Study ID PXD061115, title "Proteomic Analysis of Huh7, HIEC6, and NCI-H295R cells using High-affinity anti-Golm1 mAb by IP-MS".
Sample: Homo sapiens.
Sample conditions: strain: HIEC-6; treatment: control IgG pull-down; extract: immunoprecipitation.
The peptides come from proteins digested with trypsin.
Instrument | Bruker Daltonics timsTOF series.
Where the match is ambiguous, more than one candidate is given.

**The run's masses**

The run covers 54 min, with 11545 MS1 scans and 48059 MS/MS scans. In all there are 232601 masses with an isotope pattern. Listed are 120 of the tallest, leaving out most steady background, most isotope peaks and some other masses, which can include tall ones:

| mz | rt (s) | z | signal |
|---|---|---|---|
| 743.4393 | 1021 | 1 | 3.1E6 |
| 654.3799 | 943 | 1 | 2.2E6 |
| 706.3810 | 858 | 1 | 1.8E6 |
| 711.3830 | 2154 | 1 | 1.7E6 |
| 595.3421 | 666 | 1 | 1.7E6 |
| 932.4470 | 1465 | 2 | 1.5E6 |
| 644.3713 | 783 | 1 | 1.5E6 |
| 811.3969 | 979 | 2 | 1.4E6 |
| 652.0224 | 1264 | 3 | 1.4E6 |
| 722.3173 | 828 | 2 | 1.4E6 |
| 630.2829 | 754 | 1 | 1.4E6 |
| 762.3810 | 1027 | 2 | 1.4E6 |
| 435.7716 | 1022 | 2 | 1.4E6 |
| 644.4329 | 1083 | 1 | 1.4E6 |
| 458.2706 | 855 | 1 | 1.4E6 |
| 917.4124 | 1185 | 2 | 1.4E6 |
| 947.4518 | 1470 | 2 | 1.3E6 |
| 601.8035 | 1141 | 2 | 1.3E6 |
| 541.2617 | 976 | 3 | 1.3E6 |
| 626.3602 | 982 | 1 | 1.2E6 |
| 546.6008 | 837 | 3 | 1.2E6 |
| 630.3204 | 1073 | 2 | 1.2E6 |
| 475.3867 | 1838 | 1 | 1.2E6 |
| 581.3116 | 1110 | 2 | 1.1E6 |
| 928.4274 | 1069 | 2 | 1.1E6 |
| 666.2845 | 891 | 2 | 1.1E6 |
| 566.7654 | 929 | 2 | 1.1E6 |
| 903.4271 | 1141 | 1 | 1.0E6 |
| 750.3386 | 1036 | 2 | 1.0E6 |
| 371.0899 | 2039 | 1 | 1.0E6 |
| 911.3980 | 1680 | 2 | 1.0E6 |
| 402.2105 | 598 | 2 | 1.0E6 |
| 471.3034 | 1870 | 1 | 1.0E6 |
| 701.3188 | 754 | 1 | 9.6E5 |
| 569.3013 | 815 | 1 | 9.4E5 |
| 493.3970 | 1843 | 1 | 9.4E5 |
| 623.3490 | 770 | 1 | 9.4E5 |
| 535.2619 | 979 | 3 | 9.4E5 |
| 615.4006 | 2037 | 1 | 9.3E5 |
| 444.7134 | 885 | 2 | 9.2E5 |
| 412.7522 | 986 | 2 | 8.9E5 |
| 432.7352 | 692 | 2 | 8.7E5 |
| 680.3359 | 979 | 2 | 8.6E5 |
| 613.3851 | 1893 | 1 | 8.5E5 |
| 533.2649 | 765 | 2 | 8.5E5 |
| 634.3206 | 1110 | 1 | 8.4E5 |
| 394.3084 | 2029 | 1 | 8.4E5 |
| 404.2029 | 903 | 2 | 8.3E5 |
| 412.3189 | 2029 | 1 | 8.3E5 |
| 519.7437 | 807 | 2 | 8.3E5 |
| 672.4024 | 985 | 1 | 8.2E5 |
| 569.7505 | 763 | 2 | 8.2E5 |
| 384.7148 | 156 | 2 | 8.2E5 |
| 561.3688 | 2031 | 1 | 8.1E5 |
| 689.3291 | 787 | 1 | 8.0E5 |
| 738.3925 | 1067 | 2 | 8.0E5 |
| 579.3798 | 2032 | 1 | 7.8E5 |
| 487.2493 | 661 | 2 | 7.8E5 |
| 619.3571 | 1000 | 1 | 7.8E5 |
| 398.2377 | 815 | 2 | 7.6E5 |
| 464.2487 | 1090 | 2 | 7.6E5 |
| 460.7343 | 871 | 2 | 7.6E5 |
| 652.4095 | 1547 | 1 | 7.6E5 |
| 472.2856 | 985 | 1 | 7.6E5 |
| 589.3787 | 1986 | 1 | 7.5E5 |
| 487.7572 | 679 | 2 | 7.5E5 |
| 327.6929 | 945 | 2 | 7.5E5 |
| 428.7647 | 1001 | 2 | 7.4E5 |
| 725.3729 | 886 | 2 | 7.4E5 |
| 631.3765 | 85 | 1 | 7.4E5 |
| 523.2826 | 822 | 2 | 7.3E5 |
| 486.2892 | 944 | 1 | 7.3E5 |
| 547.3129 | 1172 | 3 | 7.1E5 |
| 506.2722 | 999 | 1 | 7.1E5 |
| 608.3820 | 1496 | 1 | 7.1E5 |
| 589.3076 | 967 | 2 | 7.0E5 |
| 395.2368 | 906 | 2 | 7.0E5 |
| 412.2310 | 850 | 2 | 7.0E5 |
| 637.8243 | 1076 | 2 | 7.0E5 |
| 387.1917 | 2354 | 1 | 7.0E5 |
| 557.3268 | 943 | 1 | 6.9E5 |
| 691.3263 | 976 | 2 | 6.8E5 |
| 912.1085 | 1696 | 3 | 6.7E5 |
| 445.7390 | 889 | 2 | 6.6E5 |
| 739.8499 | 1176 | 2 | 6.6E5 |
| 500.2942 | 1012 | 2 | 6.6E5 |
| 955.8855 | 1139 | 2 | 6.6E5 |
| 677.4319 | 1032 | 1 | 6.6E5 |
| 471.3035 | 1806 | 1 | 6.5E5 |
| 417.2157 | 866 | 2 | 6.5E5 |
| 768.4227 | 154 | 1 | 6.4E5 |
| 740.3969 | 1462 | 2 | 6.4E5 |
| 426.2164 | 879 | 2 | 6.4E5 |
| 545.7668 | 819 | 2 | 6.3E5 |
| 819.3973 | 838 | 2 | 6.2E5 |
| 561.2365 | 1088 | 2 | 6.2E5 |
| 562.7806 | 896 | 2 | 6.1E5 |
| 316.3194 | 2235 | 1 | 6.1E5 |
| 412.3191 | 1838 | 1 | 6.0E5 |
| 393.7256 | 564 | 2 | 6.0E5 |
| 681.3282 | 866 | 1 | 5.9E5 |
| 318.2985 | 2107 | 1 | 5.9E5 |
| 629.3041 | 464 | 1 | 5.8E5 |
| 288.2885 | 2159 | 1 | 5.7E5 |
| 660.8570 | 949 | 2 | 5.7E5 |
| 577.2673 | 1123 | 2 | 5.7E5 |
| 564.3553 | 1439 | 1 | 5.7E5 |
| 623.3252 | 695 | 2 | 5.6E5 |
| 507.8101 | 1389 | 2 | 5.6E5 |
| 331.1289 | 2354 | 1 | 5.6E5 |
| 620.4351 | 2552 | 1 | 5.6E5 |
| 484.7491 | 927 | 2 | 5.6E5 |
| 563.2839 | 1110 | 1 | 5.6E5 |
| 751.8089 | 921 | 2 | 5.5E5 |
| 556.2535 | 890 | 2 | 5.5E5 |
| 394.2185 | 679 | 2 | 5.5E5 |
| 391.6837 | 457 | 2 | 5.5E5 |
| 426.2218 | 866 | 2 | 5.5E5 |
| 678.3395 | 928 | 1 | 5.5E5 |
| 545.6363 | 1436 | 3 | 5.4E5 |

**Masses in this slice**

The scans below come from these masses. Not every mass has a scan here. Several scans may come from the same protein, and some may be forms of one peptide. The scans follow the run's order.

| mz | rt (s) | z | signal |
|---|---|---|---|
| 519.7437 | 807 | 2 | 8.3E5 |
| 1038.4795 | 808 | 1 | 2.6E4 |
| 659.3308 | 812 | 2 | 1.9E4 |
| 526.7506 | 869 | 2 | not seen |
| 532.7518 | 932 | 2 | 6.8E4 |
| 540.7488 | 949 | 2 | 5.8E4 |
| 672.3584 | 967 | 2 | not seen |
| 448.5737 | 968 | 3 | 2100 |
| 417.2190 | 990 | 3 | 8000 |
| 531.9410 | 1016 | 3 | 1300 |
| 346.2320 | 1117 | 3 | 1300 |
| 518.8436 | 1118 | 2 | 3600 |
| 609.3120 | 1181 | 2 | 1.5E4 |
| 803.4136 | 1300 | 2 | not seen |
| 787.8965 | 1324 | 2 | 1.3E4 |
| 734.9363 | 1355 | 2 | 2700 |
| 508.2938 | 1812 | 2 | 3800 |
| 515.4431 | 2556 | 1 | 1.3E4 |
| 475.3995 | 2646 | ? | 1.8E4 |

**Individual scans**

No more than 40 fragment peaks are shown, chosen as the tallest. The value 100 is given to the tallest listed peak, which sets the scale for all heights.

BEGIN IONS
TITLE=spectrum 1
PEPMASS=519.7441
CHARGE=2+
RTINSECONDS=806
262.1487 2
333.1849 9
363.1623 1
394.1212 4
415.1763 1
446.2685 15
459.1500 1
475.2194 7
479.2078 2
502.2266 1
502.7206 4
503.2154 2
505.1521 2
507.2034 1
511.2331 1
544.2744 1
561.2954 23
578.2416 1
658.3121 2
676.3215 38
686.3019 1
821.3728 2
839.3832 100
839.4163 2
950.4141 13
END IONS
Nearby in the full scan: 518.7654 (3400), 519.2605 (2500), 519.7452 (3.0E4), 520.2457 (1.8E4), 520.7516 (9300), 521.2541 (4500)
ID: AQYDDIASR, 0.99
Fragment annotation:
* 262.1487 = y(2)
* 333.1849 = y(3)
* 363.1623 = b(3)
* 394.1212 = int(YDD)
* 415.1763 = int(DDIA)
* 446.2685 = y(4)
* 475.2194 = y(8)-H2O++
* 507.2034 = int(YDDI)
* 511.2331 = precursor-NH3++
* 561.2954 = y(5)
* 658.3121 = y(6)-H2O
* 676.3215 = y(6)
* 821.3728 = y(7)-H2O
* 839.3832 = y(7)
* 950.4141 = y(8)-NH3

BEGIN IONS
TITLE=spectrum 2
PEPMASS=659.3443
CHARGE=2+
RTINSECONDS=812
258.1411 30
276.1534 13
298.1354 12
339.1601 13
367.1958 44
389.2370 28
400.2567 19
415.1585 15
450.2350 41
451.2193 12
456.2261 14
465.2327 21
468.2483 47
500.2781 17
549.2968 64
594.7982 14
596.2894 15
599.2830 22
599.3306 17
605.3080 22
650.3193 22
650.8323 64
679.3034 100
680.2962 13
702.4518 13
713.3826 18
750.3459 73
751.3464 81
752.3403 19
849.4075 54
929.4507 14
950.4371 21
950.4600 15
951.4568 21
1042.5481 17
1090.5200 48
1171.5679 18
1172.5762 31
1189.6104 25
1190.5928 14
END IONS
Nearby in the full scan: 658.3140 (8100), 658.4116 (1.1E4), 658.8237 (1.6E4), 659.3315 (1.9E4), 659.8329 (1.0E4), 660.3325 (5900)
ID: KVEELNSEIEK, 0.99
Fragment annotation:
* 258.1411 = y(2)-H2O
* 276.1534 = y(2)
* 389.2370 = y(3)
* 456.2261 = b(8)-H2O++
* 465.2327 = b(8)++
* 468.2483 = b(4)-H2O
* 500.2781 = y(4)-H2O
* 599.3306 = b(5)
* 605.3080 = y(5)
* 650.8323 = precursor-NH3++
* 713.3826 = b(6)
* 929.4507 = b(8)
* 1042.5481 = b(9)
* 1090.5200 = y(9)
* 1171.5679 = b(10)
* 1172.5762 = y(10)-NH3
* 1189.6104 = y(10)

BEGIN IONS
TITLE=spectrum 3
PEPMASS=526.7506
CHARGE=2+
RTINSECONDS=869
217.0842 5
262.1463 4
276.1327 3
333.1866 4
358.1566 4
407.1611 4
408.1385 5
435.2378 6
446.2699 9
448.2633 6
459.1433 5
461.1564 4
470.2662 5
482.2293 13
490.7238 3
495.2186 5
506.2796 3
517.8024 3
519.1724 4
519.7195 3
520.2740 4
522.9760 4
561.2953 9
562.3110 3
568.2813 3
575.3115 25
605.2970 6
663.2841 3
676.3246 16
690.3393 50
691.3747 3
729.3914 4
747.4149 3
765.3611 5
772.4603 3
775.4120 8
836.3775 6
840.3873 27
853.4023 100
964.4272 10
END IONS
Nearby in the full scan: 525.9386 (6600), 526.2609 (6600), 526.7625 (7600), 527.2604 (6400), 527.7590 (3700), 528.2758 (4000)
ID: unknown

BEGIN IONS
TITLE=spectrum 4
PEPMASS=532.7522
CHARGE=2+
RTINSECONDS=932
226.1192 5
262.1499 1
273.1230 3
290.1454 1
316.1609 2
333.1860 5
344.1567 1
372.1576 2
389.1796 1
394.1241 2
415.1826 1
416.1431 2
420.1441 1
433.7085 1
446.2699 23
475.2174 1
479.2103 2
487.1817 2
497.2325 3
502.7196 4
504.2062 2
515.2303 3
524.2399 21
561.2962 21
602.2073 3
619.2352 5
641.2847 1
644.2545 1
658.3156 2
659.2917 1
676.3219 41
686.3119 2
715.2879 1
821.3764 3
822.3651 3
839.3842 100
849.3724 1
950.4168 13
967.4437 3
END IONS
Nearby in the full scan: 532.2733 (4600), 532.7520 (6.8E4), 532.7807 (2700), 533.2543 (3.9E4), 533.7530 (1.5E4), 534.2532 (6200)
Compared with scan 1, this peptide measures about 26.02 Da heavier. The peaks in common include that scan's y(2), y(3), y(4), y(5), y(6) and y(7). Shifted by that mass: that scan's b(3) to 389.1796.
ID: [+26.0157]-AQYDDIASR, 0.80 / something else, 0.20
Fragment annotation:
* 226.1192 = b(2)
* 262.1499 = y(2)
* 316.1609 = y(3)-NH3
* 333.1860 = y(3)
* 372.1576 = b(3)-NH3
* 389.1796 = b(3)
* 394.1241 = int(YDD)
* 415.1826 = int(DDIA)
* 446.2699 = y(4)
* 475.2174 = y(8)-H2O++
* 487.1817 = b(4)-NH3
* 504.2062 = b(4)
* 524.2399 = precursor-NH3++
* 561.2962 = y(5)
* 602.2073 = b(5)-NH3
* 619.2352 = b(5)
* 658.3156 = y(6)-H2O
* 659.2917 = y(6)-NH3
* 676.3219 = y(6)
* 715.2879 = b(6)-NH3
* 821.3764 = y(7)-H2O
* 822.3651 = y(7)-NH3
* 839.3842 = y(7)
* 950.4168 = y(8)-NH3
* 967.4437 = y(8)

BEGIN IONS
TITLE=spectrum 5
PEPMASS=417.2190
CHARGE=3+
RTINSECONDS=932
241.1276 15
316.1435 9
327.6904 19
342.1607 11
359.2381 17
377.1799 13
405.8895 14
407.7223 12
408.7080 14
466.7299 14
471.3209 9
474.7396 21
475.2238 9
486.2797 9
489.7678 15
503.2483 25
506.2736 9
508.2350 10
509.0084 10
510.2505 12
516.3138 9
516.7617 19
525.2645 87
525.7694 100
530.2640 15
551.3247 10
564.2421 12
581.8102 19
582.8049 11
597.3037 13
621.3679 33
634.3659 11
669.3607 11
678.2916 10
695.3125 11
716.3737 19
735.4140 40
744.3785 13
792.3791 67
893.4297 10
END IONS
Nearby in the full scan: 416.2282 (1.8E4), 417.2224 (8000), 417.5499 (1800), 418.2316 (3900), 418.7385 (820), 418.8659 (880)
ID: SITRPNAGFMR, 0.99
Fragment annotation:
* 474.7396 = y(8)++
* 510.2505 = y(4)
* 516.7617 = y(9)-NH3++
* 525.2645 = y(9)++
* 525.7694 = y(9)++ 13C
* 581.8102 = y(10)++
* 669.3607 = b(6)
* 678.2916 = y(6)-NH3
* 695.3125 = y(6)
* 792.3791 = y(7)

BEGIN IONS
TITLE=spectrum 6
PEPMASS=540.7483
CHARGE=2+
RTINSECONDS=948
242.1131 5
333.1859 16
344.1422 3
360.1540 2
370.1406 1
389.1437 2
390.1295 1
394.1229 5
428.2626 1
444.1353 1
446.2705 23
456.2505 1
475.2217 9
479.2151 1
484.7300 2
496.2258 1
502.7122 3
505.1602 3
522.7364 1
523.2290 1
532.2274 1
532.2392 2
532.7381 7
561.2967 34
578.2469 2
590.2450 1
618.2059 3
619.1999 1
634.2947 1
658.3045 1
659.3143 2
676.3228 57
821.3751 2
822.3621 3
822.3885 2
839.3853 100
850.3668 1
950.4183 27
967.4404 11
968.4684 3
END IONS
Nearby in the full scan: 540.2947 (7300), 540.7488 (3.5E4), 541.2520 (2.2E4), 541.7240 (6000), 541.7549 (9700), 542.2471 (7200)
Against scan 1, this peptide measures about 42.01 Da heavier. The peaks in common include that scan's y(3), y(4), y(5), y(6) and y(7).
ID: [+42.0106]-AQYDDIASR, 0.85 / something else, 0.15
Fragment annotation:
* 242.1131 = b(2)
* 333.1859 = y(3)
* 344.1422 = int(DDI)
* 394.1229 = int(YDD)
* 428.2626 = y(4)-H2O
* 446.2705 = y(4)
* 475.2217 = y(8)-H2O++
* 532.2392 = precursor-NH3++
* 561.2967 = y(5)
* 618.2059 = b(5)-NH3
* 676.3228 = y(6)
* 821.3751 = y(7)-H2O
* 822.3621 = y(7)-NH3
* 839.3853 = y(7)
* 950.4183 = y(8)-NH3
* 967.4404 = y(8)

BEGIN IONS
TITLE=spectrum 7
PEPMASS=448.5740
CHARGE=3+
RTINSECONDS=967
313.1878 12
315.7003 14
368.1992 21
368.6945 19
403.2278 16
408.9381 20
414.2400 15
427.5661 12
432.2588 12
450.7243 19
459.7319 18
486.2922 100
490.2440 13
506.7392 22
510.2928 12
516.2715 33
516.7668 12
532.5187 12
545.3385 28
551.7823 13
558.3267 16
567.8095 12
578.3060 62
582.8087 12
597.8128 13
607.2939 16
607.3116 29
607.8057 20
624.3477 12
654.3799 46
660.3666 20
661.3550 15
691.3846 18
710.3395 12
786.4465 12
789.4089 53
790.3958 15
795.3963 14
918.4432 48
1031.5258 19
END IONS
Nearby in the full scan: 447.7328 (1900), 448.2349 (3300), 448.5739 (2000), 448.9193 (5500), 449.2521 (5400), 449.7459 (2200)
ID: IQALEEDLREK, 0.99
Fragment annotation:
* 313.1878 = b(3)
* 414.2400 = y(3)-H2O
* 432.2588 = y(3)
* 450.7243 = y(7)-H2O++
* 459.7319 = y(7)++
* 516.2715 = y(8)++
* 545.3385 = y(4)
* 551.7823 = y(9)++
* 607.3116 = y(10)-NH3++
* 660.3666 = y(5)
* 789.4089 = y(6)
* 918.4432 = y(7)
* 1031.5258 = y(8)

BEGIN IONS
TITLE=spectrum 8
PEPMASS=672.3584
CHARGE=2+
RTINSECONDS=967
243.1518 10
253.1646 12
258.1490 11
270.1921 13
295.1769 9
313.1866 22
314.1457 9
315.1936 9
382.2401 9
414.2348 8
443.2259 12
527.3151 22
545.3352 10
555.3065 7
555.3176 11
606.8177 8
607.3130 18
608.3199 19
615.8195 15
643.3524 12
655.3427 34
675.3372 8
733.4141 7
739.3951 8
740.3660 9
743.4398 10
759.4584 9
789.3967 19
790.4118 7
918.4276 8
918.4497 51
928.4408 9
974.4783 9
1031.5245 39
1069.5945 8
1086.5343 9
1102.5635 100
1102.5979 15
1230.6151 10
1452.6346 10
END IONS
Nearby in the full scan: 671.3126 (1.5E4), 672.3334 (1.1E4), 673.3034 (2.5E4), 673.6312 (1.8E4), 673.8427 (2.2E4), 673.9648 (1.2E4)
Same neutral mass as scan 7, at another charge and at about the same time. Shared peaks include that scan's b(3), y(4), y(6), y(7) and y(8).
ID: IQALEEDLREK, 0.99
Fragment annotation:
* 258.1490 = y(2)-H2O
* 270.1921 = int(LR)
* 295.1769 = b(3)-H2O
* 313.1866 = b(3)
* 414.2348 = y(3)-H2O
* 527.3151 = y(4)-H2O
* 545.3352 = y(4)
* 555.3176 = b(5)
* 606.8177 = y(10)-H2O++
* 607.3130 = y(10)-NH3++
* 615.8195 = y(10)++
* 643.3524 = y(5)-NH3
* 789.3967 = y(6)
* 918.4497 = y(7)
* 1031.5245 = y(8)
* 1102.5635 = y(9)
* 1230.6151 = y(10)

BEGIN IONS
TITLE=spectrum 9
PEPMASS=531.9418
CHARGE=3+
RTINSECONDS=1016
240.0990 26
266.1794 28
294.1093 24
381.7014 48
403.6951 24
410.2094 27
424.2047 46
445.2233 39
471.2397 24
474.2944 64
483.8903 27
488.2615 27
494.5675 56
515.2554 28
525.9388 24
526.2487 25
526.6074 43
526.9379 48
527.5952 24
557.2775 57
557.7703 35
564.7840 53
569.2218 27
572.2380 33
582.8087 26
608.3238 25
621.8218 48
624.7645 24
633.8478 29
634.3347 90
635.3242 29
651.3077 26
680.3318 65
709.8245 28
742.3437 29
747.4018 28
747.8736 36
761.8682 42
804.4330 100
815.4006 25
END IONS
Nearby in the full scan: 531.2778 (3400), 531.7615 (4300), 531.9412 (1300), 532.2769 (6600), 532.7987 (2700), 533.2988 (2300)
ID: [-17.0265]-QQIKDGHGIC[+57.0215]VISR, 0.90
Fragment annotation:
* 240.0990 = b(2)
* 424.2047 = b(8)++
* 474.2944 = y(4)
* 525.9388 = precursor-H2O+++
* 557.2775 = y(10)++
* 634.3347 = y(5)
* 635.3242 = b(6)-H2O
* 804.4330 = y(7)

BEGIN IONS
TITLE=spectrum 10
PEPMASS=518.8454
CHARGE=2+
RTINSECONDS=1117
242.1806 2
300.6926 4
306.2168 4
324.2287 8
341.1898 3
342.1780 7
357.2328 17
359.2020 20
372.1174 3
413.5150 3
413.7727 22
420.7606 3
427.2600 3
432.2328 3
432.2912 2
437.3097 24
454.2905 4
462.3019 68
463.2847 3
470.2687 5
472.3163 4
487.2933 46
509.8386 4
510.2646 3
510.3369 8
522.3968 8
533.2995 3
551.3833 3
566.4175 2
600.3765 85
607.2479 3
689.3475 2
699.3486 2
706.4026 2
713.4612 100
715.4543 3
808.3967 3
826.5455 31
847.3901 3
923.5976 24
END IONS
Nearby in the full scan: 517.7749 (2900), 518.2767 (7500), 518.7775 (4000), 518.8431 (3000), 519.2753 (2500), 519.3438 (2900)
ID: LPILIKPSR, 0.99
Fragment annotation:
* 300.6926 = y(5)++
* 306.2168 = b(3)-H2O
* 324.2287 = b(3)
* 341.1898 = y(3)-H2O
* 342.1780 = y(3)-NH3
* 357.2328 = y(6)++
* 359.2020 = y(3)
* 413.7727 = y(7)++
* 437.3097 = b(4)
* 462.3019 = y(8)++
* 470.2687 = y(4)-NH3
* 487.2933 = y(4)
* 509.8386 = precursor-H2O++
* 510.3369 = precursor-NH3++
* 600.3765 = y(5)
* 713.4612 = y(6)
* 826.5455 = y(7)
* 923.5976 = y(8)

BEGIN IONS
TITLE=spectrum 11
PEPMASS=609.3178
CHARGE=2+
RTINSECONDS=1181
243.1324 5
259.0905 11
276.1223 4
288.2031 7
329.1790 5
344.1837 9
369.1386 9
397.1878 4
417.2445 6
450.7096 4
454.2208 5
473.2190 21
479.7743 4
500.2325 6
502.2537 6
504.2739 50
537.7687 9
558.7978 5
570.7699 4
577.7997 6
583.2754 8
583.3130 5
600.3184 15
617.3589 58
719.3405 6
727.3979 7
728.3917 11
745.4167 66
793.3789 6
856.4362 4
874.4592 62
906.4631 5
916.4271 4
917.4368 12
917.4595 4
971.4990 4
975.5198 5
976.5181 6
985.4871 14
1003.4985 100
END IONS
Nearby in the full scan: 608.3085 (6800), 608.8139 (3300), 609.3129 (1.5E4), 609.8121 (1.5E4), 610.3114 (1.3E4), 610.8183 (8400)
ID: TLEEQISEIR, 0.99
Fragment annotation:
* 243.1324 = int(LE)
* 259.0905 = int(EE)
* 288.2031 = y(2)
* 329.1790 = int(QIS)
* 344.1837 = b(3)
* 417.2445 = y(3)
* 473.2190 = b(4)
* 500.2325 = int(LEEQ)
* 502.2537 = y(8)++
* 504.2739 = y(4)
* 558.7978 = y(9)++
* 583.2754 = b(5)-H2O
* 600.3184 = precursor-H2O++
* 617.3589 = y(5)
* 727.3979 = y(6)-H2O
* 728.3917 = y(6)-NH3
* 745.4167 = y(6)
* 856.4362 = y(7)-H2O
* 874.4592 = y(7)
* 985.4871 = y(8)-H2O
* 1003.4985 = y(8)

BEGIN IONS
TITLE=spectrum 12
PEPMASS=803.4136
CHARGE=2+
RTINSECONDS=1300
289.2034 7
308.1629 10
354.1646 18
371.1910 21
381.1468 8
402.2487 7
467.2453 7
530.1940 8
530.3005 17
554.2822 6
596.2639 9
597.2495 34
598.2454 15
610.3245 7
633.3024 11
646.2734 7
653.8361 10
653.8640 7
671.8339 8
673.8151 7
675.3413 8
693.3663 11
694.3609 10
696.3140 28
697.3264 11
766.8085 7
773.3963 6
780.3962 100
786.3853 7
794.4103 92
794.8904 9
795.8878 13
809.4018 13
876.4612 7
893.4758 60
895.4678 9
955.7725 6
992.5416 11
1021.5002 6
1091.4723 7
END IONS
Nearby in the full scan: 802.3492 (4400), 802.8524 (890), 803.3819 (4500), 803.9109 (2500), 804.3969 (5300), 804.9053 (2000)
ID: QLEQDVLSYQNLR, 0.99
Fragment annotation:
* 354.1646 = b(3)-NH3
* 371.1910 = b(3)
* 402.2487 = y(3)
* 530.3005 = y(4)
* 554.2822 = y(9)++
* 596.2639 = b(5)-H2O
* 597.2495 = b(5)-NH3
* 693.3663 = y(5)
* 696.3140 = b(6)-NH3
* 780.3962 = y(6)
* 794.4103 = precursor-H2O++
* 794.8904 = precursor-NH3++
* 809.4018 = b(7)-NH3
* 876.4612 = y(7)-NH3
* 893.4758 = y(7)
* 992.5416 = y(8)

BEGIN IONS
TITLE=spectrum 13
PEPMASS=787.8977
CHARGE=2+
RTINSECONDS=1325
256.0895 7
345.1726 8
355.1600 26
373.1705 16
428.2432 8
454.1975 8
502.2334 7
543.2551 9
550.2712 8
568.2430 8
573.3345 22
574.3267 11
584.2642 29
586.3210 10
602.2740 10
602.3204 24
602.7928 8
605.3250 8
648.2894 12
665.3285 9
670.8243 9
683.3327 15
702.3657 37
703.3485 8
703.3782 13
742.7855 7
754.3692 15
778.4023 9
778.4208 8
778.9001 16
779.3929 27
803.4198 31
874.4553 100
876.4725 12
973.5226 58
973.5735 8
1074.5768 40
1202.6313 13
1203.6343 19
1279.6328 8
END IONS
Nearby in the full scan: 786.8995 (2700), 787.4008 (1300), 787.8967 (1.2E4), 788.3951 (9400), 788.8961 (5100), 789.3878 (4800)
ID: DASVQTVATEGDLLR, 0.99
Fragment annotation:
* 256.0895 = b(3)-H2O
* 345.1726 = a(4)
* 355.1600 = b(4)-H2O
* 373.1705 = b(4)
* 573.3345 = y(5)
* 584.2642 = b(6)-H2O
* 602.2740 = b(6)
* 683.3327 = b(7)-H2O
* 702.3657 = y(6)
* 754.3692 = b(8)-H2O
* 778.9001 = precursor-H2O++
* 779.3929 = precursor-NH3++
* 803.4198 = y(7)
* 874.4553 = y(8)
* 973.5226 = y(9)
* 1074.5768 = y(10)
* 1202.6313 = y(11)

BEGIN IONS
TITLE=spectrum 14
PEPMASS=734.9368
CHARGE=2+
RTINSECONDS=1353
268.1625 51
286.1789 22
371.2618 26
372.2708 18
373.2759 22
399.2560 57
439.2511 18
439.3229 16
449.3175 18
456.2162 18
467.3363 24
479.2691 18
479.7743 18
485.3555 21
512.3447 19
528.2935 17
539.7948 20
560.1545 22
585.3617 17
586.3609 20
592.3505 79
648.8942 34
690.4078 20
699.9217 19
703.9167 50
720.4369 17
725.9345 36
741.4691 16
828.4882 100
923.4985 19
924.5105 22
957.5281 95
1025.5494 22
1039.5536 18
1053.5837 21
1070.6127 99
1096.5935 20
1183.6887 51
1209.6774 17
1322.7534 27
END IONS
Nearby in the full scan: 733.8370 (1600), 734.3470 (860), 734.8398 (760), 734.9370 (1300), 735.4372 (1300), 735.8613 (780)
ID: ATLLLESRPDLLK, 0.99
Fragment annotation:
* 268.1625 = b(3)-H2O
* 286.1789 = b(3)
* 371.2618 = a(4)
* 373.2759 = y(3)
* 399.2560 = b(4)
* 439.2511 = int(PDLL)
* 456.2162 = int(SRPD)
* 479.2691 = y(8)++
* 479.7743 = y(8)++ 13C
* 512.3447 = b(5)
* 539.7948 = b(10)-H2O++
* 585.3617 = y(5)
* 592.3505 = y(10)++
* 648.8942 = y(11)++
* 690.4078 = y(12)-H2O++
* 725.9345 = precursor-H2O++
* 741.4691 = y(6)
* 828.4882 = y(7)
* 957.5281 = y(8)
* 1053.5837 = y(9)-NH3
* 1070.6127 = y(9)
* 1096.5935 = b(10)
* 1183.6887 = y(10)
* 1209.6774 = b(11)
* 1322.7534 = b(12)

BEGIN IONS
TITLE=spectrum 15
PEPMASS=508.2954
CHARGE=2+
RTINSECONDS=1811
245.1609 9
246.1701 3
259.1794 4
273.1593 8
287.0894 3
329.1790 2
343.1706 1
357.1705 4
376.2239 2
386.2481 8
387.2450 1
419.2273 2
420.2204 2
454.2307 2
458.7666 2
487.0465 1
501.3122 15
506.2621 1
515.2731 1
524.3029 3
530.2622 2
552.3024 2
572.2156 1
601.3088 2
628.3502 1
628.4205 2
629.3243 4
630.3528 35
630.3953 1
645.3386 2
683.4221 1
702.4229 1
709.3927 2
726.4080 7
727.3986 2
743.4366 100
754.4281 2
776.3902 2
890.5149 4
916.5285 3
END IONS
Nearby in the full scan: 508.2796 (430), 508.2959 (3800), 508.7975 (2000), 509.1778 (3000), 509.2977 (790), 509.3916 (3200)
ID: [+26.0157]-VFLENVIR, 0.65 / something else, 0.35
Fragment annotation:
* 245.1609 = a(2)
* 273.1593 = b(2)
* 386.2481 = b(3)
* 501.3122 = y(4)
* 629.3243 = b(5)
* 630.3528 = y(5)
* 726.4080 = y(6)-NH3
* 743.4366 = y(6)
* 890.5149 = y(7)

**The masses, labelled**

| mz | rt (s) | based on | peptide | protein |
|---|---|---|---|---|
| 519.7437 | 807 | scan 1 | AQYDDIASR | - |
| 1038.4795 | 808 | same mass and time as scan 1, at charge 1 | AQYDDIASR | - |
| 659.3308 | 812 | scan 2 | KVEELNSEIEK | CDK5RAP2 |
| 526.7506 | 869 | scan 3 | unlabelled | - |
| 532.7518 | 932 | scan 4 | [+26.0157]-AQYDDIASR (uncertain) | - |
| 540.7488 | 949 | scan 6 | [+42.0106]-AQYDDIASR | - |
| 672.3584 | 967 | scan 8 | IQALEEDLREK | CDK5RAP2 |
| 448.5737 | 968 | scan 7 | IQALEEDLREK | CDK5RAP2 |
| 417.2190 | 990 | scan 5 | SITRPNAGFMR | SSH1 |
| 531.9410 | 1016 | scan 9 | [-17.0265]-QQIKDGHGIC[+57.0215]VISR | CDK5RAP2 |
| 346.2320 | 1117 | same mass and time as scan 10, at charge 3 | LPILIKPSR | CDK5RAP2 |
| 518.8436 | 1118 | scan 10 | LPILIKPSR | CDK5RAP2 |
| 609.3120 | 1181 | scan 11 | TLEEQISEIR | CDK5RAP2 |
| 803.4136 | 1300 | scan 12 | QLEQDVLSYQNLR | CDK5RAP2 |
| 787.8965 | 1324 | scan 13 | DASVQTVATEGDLLR | CDK5RAP2 |
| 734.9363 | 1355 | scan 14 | ATLLLESRPDLLK | CDK5RAP2 |
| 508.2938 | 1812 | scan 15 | [+26.0157]-VFLENVIR (uncertain) | H4C1, if the peptide is right |
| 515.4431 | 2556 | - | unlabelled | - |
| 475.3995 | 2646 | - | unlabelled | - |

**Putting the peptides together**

- Scans 2, 7, 8, 9, 10, 11, 12, 13 and 14: 8 peptides of CDK5 regulatory subunit-associated protein 2 (CDK5RAP2, Q96SN8). These scans cover residues 292-302, 333-343, 593-605, 607-616, 785-797, 870-884, 938-946 and 1258-1271 of its 1893 residues.